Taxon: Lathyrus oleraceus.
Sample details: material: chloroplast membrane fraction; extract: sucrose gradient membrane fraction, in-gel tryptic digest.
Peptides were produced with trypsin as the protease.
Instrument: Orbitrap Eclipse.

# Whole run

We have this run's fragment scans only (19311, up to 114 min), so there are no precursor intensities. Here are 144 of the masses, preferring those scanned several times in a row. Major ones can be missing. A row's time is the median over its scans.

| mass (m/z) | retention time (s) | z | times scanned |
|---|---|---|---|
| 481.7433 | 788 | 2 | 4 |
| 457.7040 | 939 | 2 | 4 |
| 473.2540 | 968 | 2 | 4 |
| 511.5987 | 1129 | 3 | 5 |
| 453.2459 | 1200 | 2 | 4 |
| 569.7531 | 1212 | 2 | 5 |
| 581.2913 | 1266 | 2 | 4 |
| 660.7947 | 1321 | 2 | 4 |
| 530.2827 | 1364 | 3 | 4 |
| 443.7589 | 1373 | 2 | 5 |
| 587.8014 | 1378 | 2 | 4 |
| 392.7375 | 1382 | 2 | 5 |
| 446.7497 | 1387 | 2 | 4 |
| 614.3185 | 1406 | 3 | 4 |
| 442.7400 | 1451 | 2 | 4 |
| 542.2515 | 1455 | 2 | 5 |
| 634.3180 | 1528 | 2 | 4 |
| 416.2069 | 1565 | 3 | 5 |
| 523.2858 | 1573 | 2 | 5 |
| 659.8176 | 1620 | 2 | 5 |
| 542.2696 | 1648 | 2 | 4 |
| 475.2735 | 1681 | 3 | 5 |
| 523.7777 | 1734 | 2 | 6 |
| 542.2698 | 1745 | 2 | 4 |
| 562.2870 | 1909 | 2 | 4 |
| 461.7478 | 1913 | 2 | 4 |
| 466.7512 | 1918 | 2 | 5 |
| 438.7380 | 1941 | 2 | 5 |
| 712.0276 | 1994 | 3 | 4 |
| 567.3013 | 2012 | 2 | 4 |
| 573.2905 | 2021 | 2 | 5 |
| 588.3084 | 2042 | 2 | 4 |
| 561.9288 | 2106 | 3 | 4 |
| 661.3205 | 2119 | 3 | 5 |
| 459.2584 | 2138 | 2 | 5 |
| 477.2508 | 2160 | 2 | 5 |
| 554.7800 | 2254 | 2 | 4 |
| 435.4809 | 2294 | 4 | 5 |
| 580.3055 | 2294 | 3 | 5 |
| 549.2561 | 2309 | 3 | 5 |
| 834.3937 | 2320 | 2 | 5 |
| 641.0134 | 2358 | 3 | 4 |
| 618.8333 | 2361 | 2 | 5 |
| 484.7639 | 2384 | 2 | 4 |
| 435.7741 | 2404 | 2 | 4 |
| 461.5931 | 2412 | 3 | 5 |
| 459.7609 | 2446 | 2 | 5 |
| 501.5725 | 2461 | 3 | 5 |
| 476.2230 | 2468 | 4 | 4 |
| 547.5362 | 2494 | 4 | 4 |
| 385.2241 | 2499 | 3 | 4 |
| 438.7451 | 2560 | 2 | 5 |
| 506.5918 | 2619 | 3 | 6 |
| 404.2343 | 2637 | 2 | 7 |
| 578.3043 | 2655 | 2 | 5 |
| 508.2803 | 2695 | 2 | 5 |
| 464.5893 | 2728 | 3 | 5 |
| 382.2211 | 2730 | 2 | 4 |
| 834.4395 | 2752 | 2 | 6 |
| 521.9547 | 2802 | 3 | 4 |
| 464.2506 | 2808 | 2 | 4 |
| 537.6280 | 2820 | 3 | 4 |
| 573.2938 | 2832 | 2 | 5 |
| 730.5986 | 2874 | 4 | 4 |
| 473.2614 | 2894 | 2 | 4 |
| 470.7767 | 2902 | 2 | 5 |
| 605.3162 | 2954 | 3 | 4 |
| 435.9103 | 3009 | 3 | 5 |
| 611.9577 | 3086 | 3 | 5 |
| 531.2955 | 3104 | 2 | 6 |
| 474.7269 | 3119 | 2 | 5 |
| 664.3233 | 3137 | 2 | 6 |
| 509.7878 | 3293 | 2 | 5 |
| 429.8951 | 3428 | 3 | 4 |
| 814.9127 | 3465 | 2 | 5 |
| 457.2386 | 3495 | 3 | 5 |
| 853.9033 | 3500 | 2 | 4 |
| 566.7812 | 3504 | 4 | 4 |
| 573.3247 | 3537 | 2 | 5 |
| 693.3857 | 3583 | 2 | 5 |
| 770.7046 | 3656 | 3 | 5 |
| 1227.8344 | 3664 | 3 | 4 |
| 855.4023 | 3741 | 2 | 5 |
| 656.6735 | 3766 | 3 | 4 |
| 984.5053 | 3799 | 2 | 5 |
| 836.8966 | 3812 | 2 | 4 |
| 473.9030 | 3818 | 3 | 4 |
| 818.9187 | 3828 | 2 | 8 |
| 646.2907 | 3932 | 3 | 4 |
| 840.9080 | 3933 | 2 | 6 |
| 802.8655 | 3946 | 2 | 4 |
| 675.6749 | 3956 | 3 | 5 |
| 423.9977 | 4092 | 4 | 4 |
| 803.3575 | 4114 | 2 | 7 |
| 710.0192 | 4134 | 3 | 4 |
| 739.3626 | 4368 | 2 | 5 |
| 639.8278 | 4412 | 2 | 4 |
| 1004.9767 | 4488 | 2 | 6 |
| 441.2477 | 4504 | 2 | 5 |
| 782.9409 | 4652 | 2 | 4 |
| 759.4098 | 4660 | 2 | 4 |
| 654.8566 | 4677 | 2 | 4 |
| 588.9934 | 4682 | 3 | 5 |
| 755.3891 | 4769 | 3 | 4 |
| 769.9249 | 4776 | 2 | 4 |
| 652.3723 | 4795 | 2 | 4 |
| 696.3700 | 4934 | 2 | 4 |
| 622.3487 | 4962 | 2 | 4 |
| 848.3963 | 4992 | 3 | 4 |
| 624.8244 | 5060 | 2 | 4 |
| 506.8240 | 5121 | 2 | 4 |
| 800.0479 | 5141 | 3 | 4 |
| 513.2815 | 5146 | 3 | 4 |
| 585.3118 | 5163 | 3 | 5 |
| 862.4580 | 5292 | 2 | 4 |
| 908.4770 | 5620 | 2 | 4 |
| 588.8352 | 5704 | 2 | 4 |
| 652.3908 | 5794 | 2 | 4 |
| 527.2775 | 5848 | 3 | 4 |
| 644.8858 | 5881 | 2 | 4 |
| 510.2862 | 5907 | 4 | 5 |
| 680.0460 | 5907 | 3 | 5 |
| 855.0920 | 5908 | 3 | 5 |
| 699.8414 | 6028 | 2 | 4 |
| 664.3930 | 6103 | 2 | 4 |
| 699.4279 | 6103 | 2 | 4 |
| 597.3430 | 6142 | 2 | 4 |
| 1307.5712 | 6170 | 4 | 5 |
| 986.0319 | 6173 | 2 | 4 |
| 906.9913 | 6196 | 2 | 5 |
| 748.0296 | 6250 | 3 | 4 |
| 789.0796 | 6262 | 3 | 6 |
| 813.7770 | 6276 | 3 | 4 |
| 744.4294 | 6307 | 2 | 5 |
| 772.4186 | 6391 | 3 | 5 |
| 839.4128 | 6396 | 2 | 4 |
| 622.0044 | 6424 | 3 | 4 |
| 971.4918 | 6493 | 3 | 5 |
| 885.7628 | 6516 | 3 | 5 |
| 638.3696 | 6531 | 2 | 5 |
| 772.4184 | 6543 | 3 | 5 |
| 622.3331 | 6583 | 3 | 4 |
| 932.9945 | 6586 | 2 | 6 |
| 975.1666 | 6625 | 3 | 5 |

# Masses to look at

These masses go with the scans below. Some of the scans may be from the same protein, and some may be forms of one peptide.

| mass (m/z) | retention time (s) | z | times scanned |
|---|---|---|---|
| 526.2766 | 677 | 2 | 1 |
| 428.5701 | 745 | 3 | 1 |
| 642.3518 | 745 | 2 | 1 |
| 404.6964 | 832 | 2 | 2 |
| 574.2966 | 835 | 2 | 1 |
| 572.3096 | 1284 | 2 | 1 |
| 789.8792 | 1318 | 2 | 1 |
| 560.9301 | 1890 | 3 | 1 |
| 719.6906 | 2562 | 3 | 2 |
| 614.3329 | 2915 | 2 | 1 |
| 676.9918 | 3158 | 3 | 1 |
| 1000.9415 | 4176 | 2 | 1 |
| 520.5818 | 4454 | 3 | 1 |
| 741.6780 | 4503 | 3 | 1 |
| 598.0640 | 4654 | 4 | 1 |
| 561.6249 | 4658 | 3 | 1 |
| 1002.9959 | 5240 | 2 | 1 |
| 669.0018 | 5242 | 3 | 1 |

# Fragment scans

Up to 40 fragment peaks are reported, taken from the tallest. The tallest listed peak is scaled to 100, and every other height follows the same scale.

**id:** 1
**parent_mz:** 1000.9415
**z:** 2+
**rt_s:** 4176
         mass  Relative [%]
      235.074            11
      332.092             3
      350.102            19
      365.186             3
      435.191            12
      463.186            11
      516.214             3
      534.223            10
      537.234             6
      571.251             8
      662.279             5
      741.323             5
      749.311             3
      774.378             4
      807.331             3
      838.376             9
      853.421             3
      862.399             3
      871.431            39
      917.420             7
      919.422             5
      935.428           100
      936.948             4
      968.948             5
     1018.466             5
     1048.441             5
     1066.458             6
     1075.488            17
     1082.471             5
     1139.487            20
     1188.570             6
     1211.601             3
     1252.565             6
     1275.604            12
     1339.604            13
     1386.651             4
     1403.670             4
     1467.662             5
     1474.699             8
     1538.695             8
Peak assignments: b2 (235.074); b3-H2O (332.092); b3 (350.102); a4 (435.191); b4 (463.186); b5-H2O (516.214); b5 (534.223); internal-PPGFGD (571.251); b6 (662.279); b7 (749.311); b8 (862.399); b9 (919.422); precursor-CH4SO++ (968.948); y10 (1082.471); y11 (1139.487); y12 (1252.565); y13 (1339.604); y14 (1467.662); y15 (1538.695)
Candidate: M[Oxidation]SDIAQSLGM[Dioxidation]PPGFGDAMK (confidence 30%); else M[Oxidation]SDIAQSLGMPPGFGDAM[Dioxidation]K (confidence 10%)
These differ only in where the modification sits.
Source protein: Nucleoid-associated protein (KIW84_040272, A0A9D4X9R7), if the peptide is right

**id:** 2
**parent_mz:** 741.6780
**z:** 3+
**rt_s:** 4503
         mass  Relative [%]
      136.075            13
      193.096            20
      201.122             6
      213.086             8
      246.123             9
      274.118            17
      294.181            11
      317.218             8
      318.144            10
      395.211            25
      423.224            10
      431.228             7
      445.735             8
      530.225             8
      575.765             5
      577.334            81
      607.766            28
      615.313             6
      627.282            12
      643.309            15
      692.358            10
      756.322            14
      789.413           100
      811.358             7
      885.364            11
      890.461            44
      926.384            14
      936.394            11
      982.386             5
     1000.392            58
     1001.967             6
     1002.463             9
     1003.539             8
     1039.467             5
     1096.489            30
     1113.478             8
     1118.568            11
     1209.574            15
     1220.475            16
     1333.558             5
Peak assignments: imm(Y) (136.075); a2 (193.096); internal-PD (213.086); internal-PPV (294.181); y3 (317.218); b3 (318.144); y7++ (395.211); internal-PPVE (423.224); internal-PYGI (431.228); y8++ (445.735); internal-PVEGM[Oxidation] (530.225); y5 (577.334); a6 (615.313); internal-PPVEGM[Oxidation] (627.282); b6 (643.309); y6 (692.358); y7 (789.413); y8 (890.461); y18++ (1001.967); y18++ 13C (1002.463); y9 (1003.539); y10 (1118.568); b11 (1220.475); b12 (1333.558)
Candidate: GYPPVEGM[Oxidation]EEDITPDPYGIK (confidence 99%)
Source protein: Fructokinase-like 2 (KIW84_023860, A0A9D4YIK8)

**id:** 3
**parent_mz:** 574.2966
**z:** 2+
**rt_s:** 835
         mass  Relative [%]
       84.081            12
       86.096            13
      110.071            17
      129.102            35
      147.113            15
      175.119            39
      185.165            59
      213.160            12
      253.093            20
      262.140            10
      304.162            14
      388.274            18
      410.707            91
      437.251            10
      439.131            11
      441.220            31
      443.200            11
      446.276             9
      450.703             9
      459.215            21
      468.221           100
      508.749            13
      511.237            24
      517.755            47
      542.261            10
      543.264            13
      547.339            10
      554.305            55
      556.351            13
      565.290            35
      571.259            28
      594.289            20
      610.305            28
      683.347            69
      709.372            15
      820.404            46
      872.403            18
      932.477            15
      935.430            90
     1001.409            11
Peak assignments: imm(L/I) (86.096); imm(H) (110.071); y1 (175.119); a2 (185.165); b2 (213.160); internal-DH (253.093); y2 (304.162); y6++ (410.707); y3 (441.220); y7-H2O++ (459.215); y7++ (468.221); y8-H2O++ (508.749); y8++ (517.755); y4 (554.305); precursor-H2O++ (565.290); b5 (594.289); y5 (683.347); y6 (820.404); y7 (935.430)
Candidate: LVDHELHER (confidence 99%)
Source protein: Fructokinase-like 2 (KIW84_023860, A0A9D4YIK8)

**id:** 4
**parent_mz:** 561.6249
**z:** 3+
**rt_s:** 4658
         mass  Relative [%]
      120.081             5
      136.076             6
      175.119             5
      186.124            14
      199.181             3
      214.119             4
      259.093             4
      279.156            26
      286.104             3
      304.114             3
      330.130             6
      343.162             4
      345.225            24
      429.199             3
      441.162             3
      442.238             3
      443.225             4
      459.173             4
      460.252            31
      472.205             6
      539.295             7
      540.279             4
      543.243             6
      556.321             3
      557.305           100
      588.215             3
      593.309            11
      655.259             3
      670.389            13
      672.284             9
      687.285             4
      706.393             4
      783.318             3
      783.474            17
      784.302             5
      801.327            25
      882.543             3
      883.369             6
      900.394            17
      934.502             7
Peak assignments: none made
Candidate: no confident match
Part of the spectrum fits: NVEEAEEVILPNGIR/3 at m/z 561.30, with y1 (175.119); b2 (214.119); b3 (343.162); y3 (345.225); b4 (472.205); b5 (543.243); y5 (556.321); b6 (672.284); b7 (801.327); b8 (900.394)

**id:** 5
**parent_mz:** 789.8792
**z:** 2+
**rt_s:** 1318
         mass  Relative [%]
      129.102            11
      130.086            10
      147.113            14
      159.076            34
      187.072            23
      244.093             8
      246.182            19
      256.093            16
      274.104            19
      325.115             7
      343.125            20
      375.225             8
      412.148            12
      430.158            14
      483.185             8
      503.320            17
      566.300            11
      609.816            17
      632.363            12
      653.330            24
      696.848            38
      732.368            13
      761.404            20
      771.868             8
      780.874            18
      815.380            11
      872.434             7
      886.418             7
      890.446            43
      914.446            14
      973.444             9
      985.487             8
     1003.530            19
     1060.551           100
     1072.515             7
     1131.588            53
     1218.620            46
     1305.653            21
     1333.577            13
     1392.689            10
Peak assignments: y1-H2O (129.102); y1-NH3 (130.086); y1 (147.113); a2 (159.076); b2 (187.072); y2 (246.182); b3-H2O (256.093); b3 (274.104); b4-H2O (343.125); y3 (375.225); b5-H2O (430.158); y4 (503.320); y10++ (566.300); y11++ (609.816); y5 (632.363); y12++ (653.330); y13++ (696.848); y14++ (732.368); y6 (761.404); precursor-H2O++ (780.874); y7-H2O (872.434); y7 (890.446); y8 (1003.530); y9 (1060.551); y10 (1131.588); y11 (1218.620); y12 (1305.653); b13 (1333.577); y13 (1392.689)
Candidate: DASSSAGLEEEKEVK (confidence 99%)
Source protein: Fructokinase-like 2 (KIW84_023860, A0A9D4YIK8)

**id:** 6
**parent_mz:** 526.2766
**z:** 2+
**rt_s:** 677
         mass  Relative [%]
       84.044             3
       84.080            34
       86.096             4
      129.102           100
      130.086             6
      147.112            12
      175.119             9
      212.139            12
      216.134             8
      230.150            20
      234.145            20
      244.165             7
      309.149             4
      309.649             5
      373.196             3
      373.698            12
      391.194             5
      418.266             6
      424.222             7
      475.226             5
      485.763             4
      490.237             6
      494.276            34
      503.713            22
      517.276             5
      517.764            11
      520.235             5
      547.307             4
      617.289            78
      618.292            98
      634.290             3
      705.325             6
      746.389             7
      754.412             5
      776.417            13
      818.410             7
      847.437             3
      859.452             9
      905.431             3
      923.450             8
Peak assignments: imm(E-H2O) (84.044); imm(K-NH3) (84.080); imm(L/I) (86.096); y1-H2O (129.102); y1-NH3 (130.086); y1 (147.112); b2-CH4SO (212.139); y2-H2O (216.134); y2 (234.145); y4 (418.266); precursor-CH4SO++ (494.276); precursor-H2O++ (517.276); precursor-NH3++ (517.764); y5 (547.307); b5 (634.290); b6 (705.325); b7-CH4SO (754.412); y7 (776.417); b7 (818.410); y8-CH4SO (859.452); b8 (905.431); y8 (923.450)
Candidate: KM[Oxidation]TQEAISK (confidence 99%)
Source protein: Mitochondrial import receptor subunit tom20 (KIW84_012257, A0A9D5GWG0)

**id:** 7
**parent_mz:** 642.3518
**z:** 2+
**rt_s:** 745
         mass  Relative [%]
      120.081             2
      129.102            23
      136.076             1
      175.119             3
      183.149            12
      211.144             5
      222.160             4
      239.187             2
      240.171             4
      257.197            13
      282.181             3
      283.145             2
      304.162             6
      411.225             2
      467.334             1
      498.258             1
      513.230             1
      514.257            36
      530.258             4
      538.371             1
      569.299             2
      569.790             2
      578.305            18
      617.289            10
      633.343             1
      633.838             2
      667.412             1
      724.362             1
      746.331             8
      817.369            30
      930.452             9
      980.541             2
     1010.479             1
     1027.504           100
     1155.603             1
Peak assignments: y1 (175.119); internal-PI-CO (183.149); internal-PI (211.144); b2-H2O (239.187); b2-NH3 (240.171); b2 (257.197); internal-PIA (282.181); y2 (304.162); internal-PIAE (411.225); b4 (467.334); internal-PIAES (498.258); y4-NH3 (513.230); y9++ (514.257); y4 (530.258); b5 (538.371); y10-H2O++ (569.299); y10-NH3++ (569.790); y10++ (578.305); y5 (617.289); precursor-H2O++ (633.343); precursor-NH3++ (633.838); b6 (667.412); y6 (746.331); y7 (817.369); y8 (930.452); b9 (980.541); y9-NH3 (1010.479); y9 (1027.504); y10 (1155.603)
Candidate: KKPIAESPEER (confidence 99%)
Source protein: Fructokinase-like 2 (KIW84_023860, A0A9D4YIK8)

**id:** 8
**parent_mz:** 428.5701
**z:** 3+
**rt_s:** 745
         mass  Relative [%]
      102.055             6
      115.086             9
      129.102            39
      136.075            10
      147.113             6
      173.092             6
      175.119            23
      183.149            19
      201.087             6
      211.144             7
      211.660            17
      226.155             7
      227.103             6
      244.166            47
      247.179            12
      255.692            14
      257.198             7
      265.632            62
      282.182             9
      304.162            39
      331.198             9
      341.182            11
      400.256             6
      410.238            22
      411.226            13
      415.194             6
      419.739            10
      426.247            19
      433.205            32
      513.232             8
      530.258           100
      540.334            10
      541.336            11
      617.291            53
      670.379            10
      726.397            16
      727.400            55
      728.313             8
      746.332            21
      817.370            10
The same neutral mass as scan 7, in a different charge state and at about the same time. Recurring here: scan 7's b2, y1, y2, y4, y5, y6 and y7.
Peak assignments: imm(E) (102.055); b2++ (129.102); internal-AE-CO (173.092); y1 (175.119); internal-PI-CO (183.149); internal-AE (201.087); internal-PI (211.144); internal-KP (226.155); internal-PE (227.103); b2 (257.198); y4++ (265.632); internal-PIA (282.182); y2 (304.162); internal-PIAE (411.226); y3-H2O (415.194); y3 (433.205); y4-NH3 (513.232); y4 (530.258); y5 (617.291); y6 (746.332); y7 (817.370)
Candidate: KKPIAESPEER (confidence 99%)
Source protein: Fructokinase-like 2 (KIW84_023860, A0A9D4YIK8)

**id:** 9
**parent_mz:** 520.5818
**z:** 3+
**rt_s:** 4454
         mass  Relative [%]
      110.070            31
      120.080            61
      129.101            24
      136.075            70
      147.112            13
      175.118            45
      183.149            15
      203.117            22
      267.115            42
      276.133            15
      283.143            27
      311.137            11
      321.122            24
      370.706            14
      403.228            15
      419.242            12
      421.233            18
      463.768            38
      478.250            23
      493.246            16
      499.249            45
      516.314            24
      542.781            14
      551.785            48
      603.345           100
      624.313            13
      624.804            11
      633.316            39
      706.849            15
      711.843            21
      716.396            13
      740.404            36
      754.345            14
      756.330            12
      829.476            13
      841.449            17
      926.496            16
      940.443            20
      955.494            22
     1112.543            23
Peak assignments: imm(H) (110.070); imm(F) (120.080); imm(Y) (136.075); y1 (175.118); a2 (267.115); internal-FY-CO (283.143); internal-FY (311.137); y6++ (370.706); y3 (403.228); y7++ (421.233); y8++ (478.250); precursor-CH4SO+++ (499.249); y4 (516.314); y9-H2O++ (542.781); y9++ (551.785); y5 (603.345); y10-H2O++ (624.313); y10-NH3++ (624.804); y10++ (633.316); y11++ (706.849); y6 (740.404); b6-CH4SO (756.330); y7 (841.449); y8 (955.494)
Candidate: M[Oxidation]FYFNTHSLLDR (confidence 99%)
Source protein: Fructokinase-like 2 (KIW84_023860, A0A9D4YIK8)

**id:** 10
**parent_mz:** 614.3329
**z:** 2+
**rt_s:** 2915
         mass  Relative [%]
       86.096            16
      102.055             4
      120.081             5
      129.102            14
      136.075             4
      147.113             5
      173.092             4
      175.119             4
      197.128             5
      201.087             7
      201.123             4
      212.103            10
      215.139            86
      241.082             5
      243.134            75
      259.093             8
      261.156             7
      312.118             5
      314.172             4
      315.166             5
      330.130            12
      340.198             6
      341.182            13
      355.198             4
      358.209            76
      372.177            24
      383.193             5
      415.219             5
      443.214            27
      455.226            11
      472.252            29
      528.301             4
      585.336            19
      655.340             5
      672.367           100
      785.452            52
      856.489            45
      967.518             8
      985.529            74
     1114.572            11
Peak assignments: imm(L/I) (86.096); imm(E) (102.055); y1-H2O (129.102); y1 (147.113); internal-EA-CO (173.092); internal-EA (201.087); internal-IS (201.123); internal-NP (212.103); a2 (215.139); internal-EE-H2O (241.082); b2 (243.134); internal-EE (259.093); y2 (261.156); internal-EEA-H2O (312.118); internal-EAI (314.172); internal-SLN (315.166); internal-EEA (330.130); y3-H2O (340.198); y3-NH3 (341.182); y3 (358.209); b3 (372.177); a4 (415.219); b4 (443.214); y4-NH3 (455.226); y4 (472.252); y5 (585.336); y6-NH3 (655.340); y6 (672.367); y7 (785.452); y8 (856.489); b9 (967.518); y9 (985.529); y10 (1114.572)
Candidate: LEEAISLNPNK (confidence 99%)
Source protein: Mitochondrial import receptor subunit tom20 (KIW84_012257, A0A9D5GWG0)

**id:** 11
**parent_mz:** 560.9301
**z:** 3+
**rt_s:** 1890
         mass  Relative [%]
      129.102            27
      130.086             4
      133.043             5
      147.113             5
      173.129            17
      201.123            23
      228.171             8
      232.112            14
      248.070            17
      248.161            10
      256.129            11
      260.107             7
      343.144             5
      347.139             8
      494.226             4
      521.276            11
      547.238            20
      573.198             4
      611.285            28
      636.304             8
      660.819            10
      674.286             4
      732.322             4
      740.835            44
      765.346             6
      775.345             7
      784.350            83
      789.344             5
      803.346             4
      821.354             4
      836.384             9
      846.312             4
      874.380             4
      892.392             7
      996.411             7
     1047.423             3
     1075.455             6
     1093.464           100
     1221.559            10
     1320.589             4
Peak assignments: y1-H2O (129.102); y1-NH3 (130.086); imm(C(cam)) (133.043); y1 (147.113); a2 (173.129); b2 (201.123); internal-VK (228.171); internal-C[Carbamidomethyl]V-CO (232.112); internal-SC[Carbamidomethyl] (248.070); y2 (248.161); internal-C[Carbamidomethyl]V (260.107); b3-H2O (343.144); internal-SC[Carbamidomethyl]V (347.139); y12+++ (494.226); y4 (521.276); y9++ (547.238); internal-PC[Carbamidomethyl]AED (573.198); y10++ (611.285); y5 (636.304); y11++ (660.819); y12-NH3++ (732.322); y12++ (740.835); y6 (765.346); y13-H2O++ (775.345); y13++ (784.350); y7 (836.384); y8 (996.411); y9-H2O (1075.455); y9 (1093.464); y10 (1221.559)
Candidate: LSC[Carbamidomethyl]VKPC[Carbamidomethyl]AEDC[Carbamidomethyl]LTK (confidence 99%)
Source protein: Fructokinase-like 2 (KIW84_023860, A0A9D4YIK8)

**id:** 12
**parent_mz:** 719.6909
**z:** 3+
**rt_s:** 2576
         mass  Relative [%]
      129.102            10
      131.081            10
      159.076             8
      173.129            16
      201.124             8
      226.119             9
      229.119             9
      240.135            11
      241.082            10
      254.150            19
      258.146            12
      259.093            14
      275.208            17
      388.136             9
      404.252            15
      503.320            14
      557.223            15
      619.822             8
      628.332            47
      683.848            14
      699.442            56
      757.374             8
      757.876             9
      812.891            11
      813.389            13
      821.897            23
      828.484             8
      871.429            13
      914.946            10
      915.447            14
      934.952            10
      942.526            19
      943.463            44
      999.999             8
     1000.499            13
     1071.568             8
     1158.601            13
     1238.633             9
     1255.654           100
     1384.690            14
Peak assignments: y1-H2O (129.102); a2 (131.081); b2 (159.076); internal-SL-CO (173.129); internal-SL (201.124); internal-VE (229.119); internal-EK-H2O (240.135); internal-EE-H2O (241.082); b3-H2O (254.150); internal-EK (258.146); internal-EE (259.093); y2 (275.208); internal-EEE (388.136); y3 (404.252); y4 (503.320); internal-PSENE (557.223); y11-NH3++ (619.822); y11++ (628.332); y12-H2O++ (683.848); y6 (699.442); y13++ (757.374); y13++ 13C (757.876); y14-H2O++ (812.891); y14-NH3++ (813.389); y14++ (821.897); y7 (828.484); y15++ (871.429); y16++ (914.946); y16++ 13C (915.447); y17-NH3++ (934.952); y8 (942.526); y17++ (943.463); y18++ (999.999); y18++ 13C (1000.499); y9 (1071.568); y10 (1158.601); y11-NH3 (1238.633); y11 (1255.654); y12 (1384.690)
Candidate: ASLGSVEEEPSENEPVVEKK (confidence 99%)
Source protein: Fructokinase-like 2 (KIW84_023860, A0A9D4YIK8)

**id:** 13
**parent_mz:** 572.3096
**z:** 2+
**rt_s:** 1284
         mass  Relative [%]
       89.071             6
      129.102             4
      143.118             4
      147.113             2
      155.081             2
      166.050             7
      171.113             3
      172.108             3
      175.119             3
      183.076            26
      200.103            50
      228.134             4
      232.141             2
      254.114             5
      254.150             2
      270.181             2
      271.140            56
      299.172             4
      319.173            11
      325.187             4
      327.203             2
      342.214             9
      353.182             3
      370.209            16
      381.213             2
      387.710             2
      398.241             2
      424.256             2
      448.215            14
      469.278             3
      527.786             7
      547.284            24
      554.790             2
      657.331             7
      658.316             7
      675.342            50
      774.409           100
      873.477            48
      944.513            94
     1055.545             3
Peak assignments: internal-AV-CO (143.118); internal-AV (171.113); a2 (172.108); y1 (175.119); b2-NH3 (183.076); b2 (200.103); internal-VQ (228.134); y2 (232.141); b3-NH3 (254.114); internal-AVV (270.181); b3 (271.140); internal-QAV (299.172); y3 (319.173); internal-VVQ (327.203); a4 (342.214); b4-NH3 (353.182); b4 (370.209); y7++ (387.710); internal-QAVV (398.241); y4 (448.215); b5 (469.278); y10-H2O++ (527.786); y5 (547.284); y6-H2O (657.331); y6-NH3 (658.316); y6 (675.342); y7 (774.409); y8 (873.477); y9 (944.513); y10-NH3 (1055.545)
Candidate: AQAVVQVESGR (confidence 99%)
Source protein: Nucleoid-associated protein (KIW84_040272, A0A9D4X9R7)

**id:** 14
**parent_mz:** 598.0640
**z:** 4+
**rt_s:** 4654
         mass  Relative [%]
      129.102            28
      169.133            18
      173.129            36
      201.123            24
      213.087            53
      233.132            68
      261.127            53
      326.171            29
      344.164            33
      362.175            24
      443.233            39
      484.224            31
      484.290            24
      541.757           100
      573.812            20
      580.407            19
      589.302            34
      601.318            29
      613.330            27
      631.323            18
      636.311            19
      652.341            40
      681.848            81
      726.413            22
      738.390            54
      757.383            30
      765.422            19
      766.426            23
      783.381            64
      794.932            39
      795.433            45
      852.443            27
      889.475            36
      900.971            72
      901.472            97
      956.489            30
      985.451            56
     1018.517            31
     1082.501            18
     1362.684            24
Peak assignments: y1-H2O (129.102); internal-TV-CO (173.129); internal-TV (201.123); internal-PD (213.087); a2 (233.132); b2 (261.127); internal-PDL (326.171); b3-H2O (344.164); b3 (362.175); b4-H2O (443.233); y4 (484.290); y9++ (573.812); b5 (589.302); y5 (613.330); y10++ (631.323); y11++ (681.848); y6 (726.413); y12++ (738.390); y13++ (794.932); y13++ 13C (795.433); y14++ (852.443); y7 (889.475); y15++ (900.971); y15++ 13C (901.472); y16-NH3++ (956.489); y8 (1018.517); y11 (1362.684)
Candidate: M[Oxidation]LTVQPDLITDKEYLEHSIK (confidence 99%)
Source protein: Fructokinase-like 2 (KIW84_023860, A0A9D4YIK8)

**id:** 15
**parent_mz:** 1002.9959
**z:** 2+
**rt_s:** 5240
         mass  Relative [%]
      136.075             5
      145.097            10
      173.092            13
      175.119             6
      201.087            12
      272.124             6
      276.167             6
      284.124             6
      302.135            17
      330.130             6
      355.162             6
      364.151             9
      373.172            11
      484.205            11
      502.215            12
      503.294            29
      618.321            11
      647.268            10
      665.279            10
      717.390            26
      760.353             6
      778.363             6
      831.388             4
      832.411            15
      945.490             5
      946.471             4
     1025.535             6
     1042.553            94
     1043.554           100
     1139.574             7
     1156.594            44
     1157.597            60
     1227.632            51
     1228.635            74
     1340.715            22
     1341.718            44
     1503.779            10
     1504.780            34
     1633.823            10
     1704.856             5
Peak assignments: imm(Y) (136.075); a2 (145.097); b2 (173.092); y1 (175.119); internal-AE (201.087); internal-AEA (272.124); y2 (276.167); b3-H2O (284.124); b3 (302.135); internal-EAE (330.130); b4-H2O (355.162); internal-AEY (364.151); b4 (373.172); b5-H2O (484.205); b5 (502.215); y4 (503.294); y5 (618.321); b6-H2O (647.268); b6 (665.279); y6 (717.390); b7-H2O (760.353); b7 (778.363); b8-H2O (831.388); y7 (832.411); y9-NH3 (1025.535); y9 (1042.553); y9 13C (1043.554); y10-NH3 (1139.574); y10 (1156.594); y10 13C (1157.597); y11 (1227.632); y11 13C (1228.635); y12 (1340.715); y13 (1503.779)
Candidate: TAEAEYLANPLDVDNLTR (confidence 99%)
Source protein: Mitochondrial import receptor subunit tom20 (KIW84_012257, A0A9D5GWG0)

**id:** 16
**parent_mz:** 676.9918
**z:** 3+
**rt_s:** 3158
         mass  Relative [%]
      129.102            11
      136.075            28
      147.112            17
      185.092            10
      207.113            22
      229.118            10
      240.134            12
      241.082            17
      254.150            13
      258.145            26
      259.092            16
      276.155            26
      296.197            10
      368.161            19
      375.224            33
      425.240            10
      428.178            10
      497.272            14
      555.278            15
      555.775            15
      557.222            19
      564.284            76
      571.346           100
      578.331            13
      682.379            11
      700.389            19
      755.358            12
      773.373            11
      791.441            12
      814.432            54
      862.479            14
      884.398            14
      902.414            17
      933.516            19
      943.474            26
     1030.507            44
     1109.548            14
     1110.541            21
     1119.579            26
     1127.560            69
Against scan 12, the neutral mass is about 128.10 Da lighter. Moved by the same mass: scan 12's y2 to 147.112 (y1 here), y3 to 276.155 (y2 here), y4 to 375.224 (y3 here), y6 to 571.346 (y5 here), y7 to 700.389 (y6 here).
Peak assignments: y1-H2O (129.102); y1 (147.112); internal-PS (185.092); internal-VE (229.118); internal-EE-H2O (241.082); b3-H2O (254.150); y2-H2O (258.145); internal-EE (259.092); y2 (276.155); internal-PVV (296.197); y3 (375.224); internal-EPVV (425.240); internal-PSEN (428.178); b6-H2O (497.272); y10-H2O++ (555.278); y10-NH3++ (555.775); internal-PSENE (557.222); y10++ (564.284); y5 (571.346); y6-H2O (682.379); y6 (700.389); b8-H2O (755.358); b8 (773.373); y7 (814.432); b9-H2O (884.398); b9 (902.414); y8 (943.474); y9 (1030.507); y10-H2O (1109.548); y10-NH3 (1110.541); y10 (1127.560)
Candidate: ASLGSVEEEPSENEPVVEK (confidence 99%)
Source protein: Fructokinase-like 2 (KIW84_023860, A0A9D4YIK8)

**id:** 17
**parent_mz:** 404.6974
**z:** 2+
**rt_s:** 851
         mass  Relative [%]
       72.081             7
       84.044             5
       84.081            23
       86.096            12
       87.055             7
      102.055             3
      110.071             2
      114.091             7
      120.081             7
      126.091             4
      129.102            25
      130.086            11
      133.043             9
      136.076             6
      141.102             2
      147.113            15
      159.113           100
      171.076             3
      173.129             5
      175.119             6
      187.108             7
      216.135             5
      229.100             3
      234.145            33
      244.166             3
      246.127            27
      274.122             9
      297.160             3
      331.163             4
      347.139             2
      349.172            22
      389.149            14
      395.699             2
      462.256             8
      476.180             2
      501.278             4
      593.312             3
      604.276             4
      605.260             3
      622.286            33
Peak assignments: imm(V) (72.081); imm(K-NH3) (84.081); imm(L/I) (86.096); y1-H2O (129.102); y1-NH3 (130.086); imm(C(cam)) (133.043); y1 (147.113); a2 (159.113); b2 (187.108); y2-H2O (216.135); y2 (234.145); internal-C[Carbamidomethyl]I-CO (246.127); internal-C[Carbamidomethyl]I (274.122); y3-H2O (331.163); b3 (347.139); y3 (349.172); internal-C[Carbamidomethyl]ID (389.149); y4 (462.256); internal-C[Carbamidomethyl]IDS (476.180); y5-H2O (604.276); y5-NH3 (605.260); y5 (622.286)
Candidate: SVC[Carbamidomethyl]IDSK (confidence 99%)
Source protein: Fructokinase-like 2 (KIW84_023860, A0A9D4YIK8)

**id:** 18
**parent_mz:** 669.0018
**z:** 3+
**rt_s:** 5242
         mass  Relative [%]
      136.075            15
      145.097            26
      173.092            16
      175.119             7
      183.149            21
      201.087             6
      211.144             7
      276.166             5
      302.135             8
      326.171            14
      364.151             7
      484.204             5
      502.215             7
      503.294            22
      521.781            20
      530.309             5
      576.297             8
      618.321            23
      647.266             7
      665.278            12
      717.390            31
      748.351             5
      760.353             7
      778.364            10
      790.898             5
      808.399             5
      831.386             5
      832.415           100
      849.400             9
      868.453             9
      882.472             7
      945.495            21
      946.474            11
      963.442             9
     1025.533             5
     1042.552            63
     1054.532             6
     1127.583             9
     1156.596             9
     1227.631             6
The same neutral mass as scan 15, at another charge and at about the same time. The peaks in common include scan 15's y2, y4, y5, y6, y7, y9, y10 and y11.
Peak assignments: imm(Y) (136.075); a2 (145.097); b2 (173.092); y1 (175.119); internal-PL-CO (183.149); internal-AE (201.087); internal-PL (211.144); y2 (276.166); b3 (302.135); internal-PLD (326.171); internal-AEY (364.151); b5-H2O (484.204); b5 (502.215); y4 (503.294); y9++ (521.781); y5 (618.321); b6-H2O (647.266); b6 (665.278); y6 (717.390); b7-H2O (760.353); b7 (778.364); y14-NH3++ (808.399); b8-H2O (831.386); y7 (832.415); b8 (849.400); y8 (945.495); b9 (963.442); y9-NH3 (1025.533); y9 (1042.552); y10 (1156.596); y11 (1227.631)
Candidate: TAEAEYLANPLDVDNLTR (confidence 99%)
Source protein: Mitochondrial import receptor subunit tom20 (KIW84_012257, A0A9D5GWG0)

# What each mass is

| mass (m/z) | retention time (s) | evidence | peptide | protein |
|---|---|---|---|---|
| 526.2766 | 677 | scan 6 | KM[Oxidation]TQEAISK | Mitochondrial import receptor subunit tom20 (A0A9D5GWG0) |
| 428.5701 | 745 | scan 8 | KKPIAESPEER | Fructokinase-like 2 (A0A9D4YIK8) |
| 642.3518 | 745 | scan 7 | KKPIAESPEER | Fructokinase-like 2 (A0A9D4YIK8) |
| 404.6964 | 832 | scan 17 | SVC[Carbamidomethyl]IDSK | Fructokinase-like 2 (A0A9D4YIK8) |
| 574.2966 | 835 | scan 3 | LVDHELHER | Fructokinase-like 2 (A0A9D4YIK8) |
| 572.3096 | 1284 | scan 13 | AQAVVQVESGR | Nucleoid-associated protein (A0A9D4X9R7) |
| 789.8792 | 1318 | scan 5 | DASSSAGLEEEKEVK | Fructokinase-like 2 (A0A9D4YIK8) |
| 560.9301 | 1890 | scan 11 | LSC[Carbamidomethyl]VKPC[Carbamidomethyl]AEDC[Carbamidomethyl]LTK | Fructokinase-like 2 (A0A9D4YIK8) |
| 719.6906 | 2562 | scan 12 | ASLGSVEEEPSENEPVVEKK | Fructokinase-like 2 (A0A9D4YIK8) |
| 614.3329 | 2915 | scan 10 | LEEAISLNPNK | Mitochondrial import receptor subunit tom20 (A0A9D5GWG0) |
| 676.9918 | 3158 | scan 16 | ASLGSVEEEPSENEPVVEK | Fructokinase-like 2 (A0A9D4YIK8) |
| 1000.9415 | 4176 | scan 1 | M[Oxidation]SDIAQSLGM[Dioxidation]PPGFGDAMK (only a guess) | Nucleoid-associated protein (A0A9D4X9R7), if the peptide is right |
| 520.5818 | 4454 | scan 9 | M[Oxidation]FYFNTHSLLDR | Fructokinase-like 2 (A0A9D4YIK8) |
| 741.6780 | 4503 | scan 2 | GYPPVEGM[Oxidation]EEDITPDPYGIK | Fructokinase-like 2 (A0A9D4YIK8) |
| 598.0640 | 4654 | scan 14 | M[Oxidation]LTVQPDLITDKEYLEHSIK | Fructokinase-like 2 (A0A9D4YIK8) |
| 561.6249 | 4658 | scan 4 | unknown | - |
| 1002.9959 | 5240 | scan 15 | TAEAEYLANPLDVDNLTR | Mitochondrial import receptor subunit tom20 (A0A9D5GWG0) |
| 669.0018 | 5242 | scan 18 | TAEAEYLANPLDVDNLTR | Mitochondrial import receptor subunit tom20 (A0A9D5GWG0) |

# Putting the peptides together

- Scans 2, 3, 5, 7, 8, 9, 11, 12, 14, 16 and 17: 10 peptides of Fructokinase-like 2 (KIW84_023860, A0A9D4YIK8). These scans cover residues 50-69, 90-100, 134-148, 237-245, 306-312, 329-342, 355-366, 514-533 and 551-570 of its 590 residues.
- Scans 6, 10, 15 and 18: 3 peptides of Mitochondrial import receptor subunit tom20 (KIW84_012257, A0A9D5GWG0). These scans cover residues 20-37 and 56-75 of its 205 residues.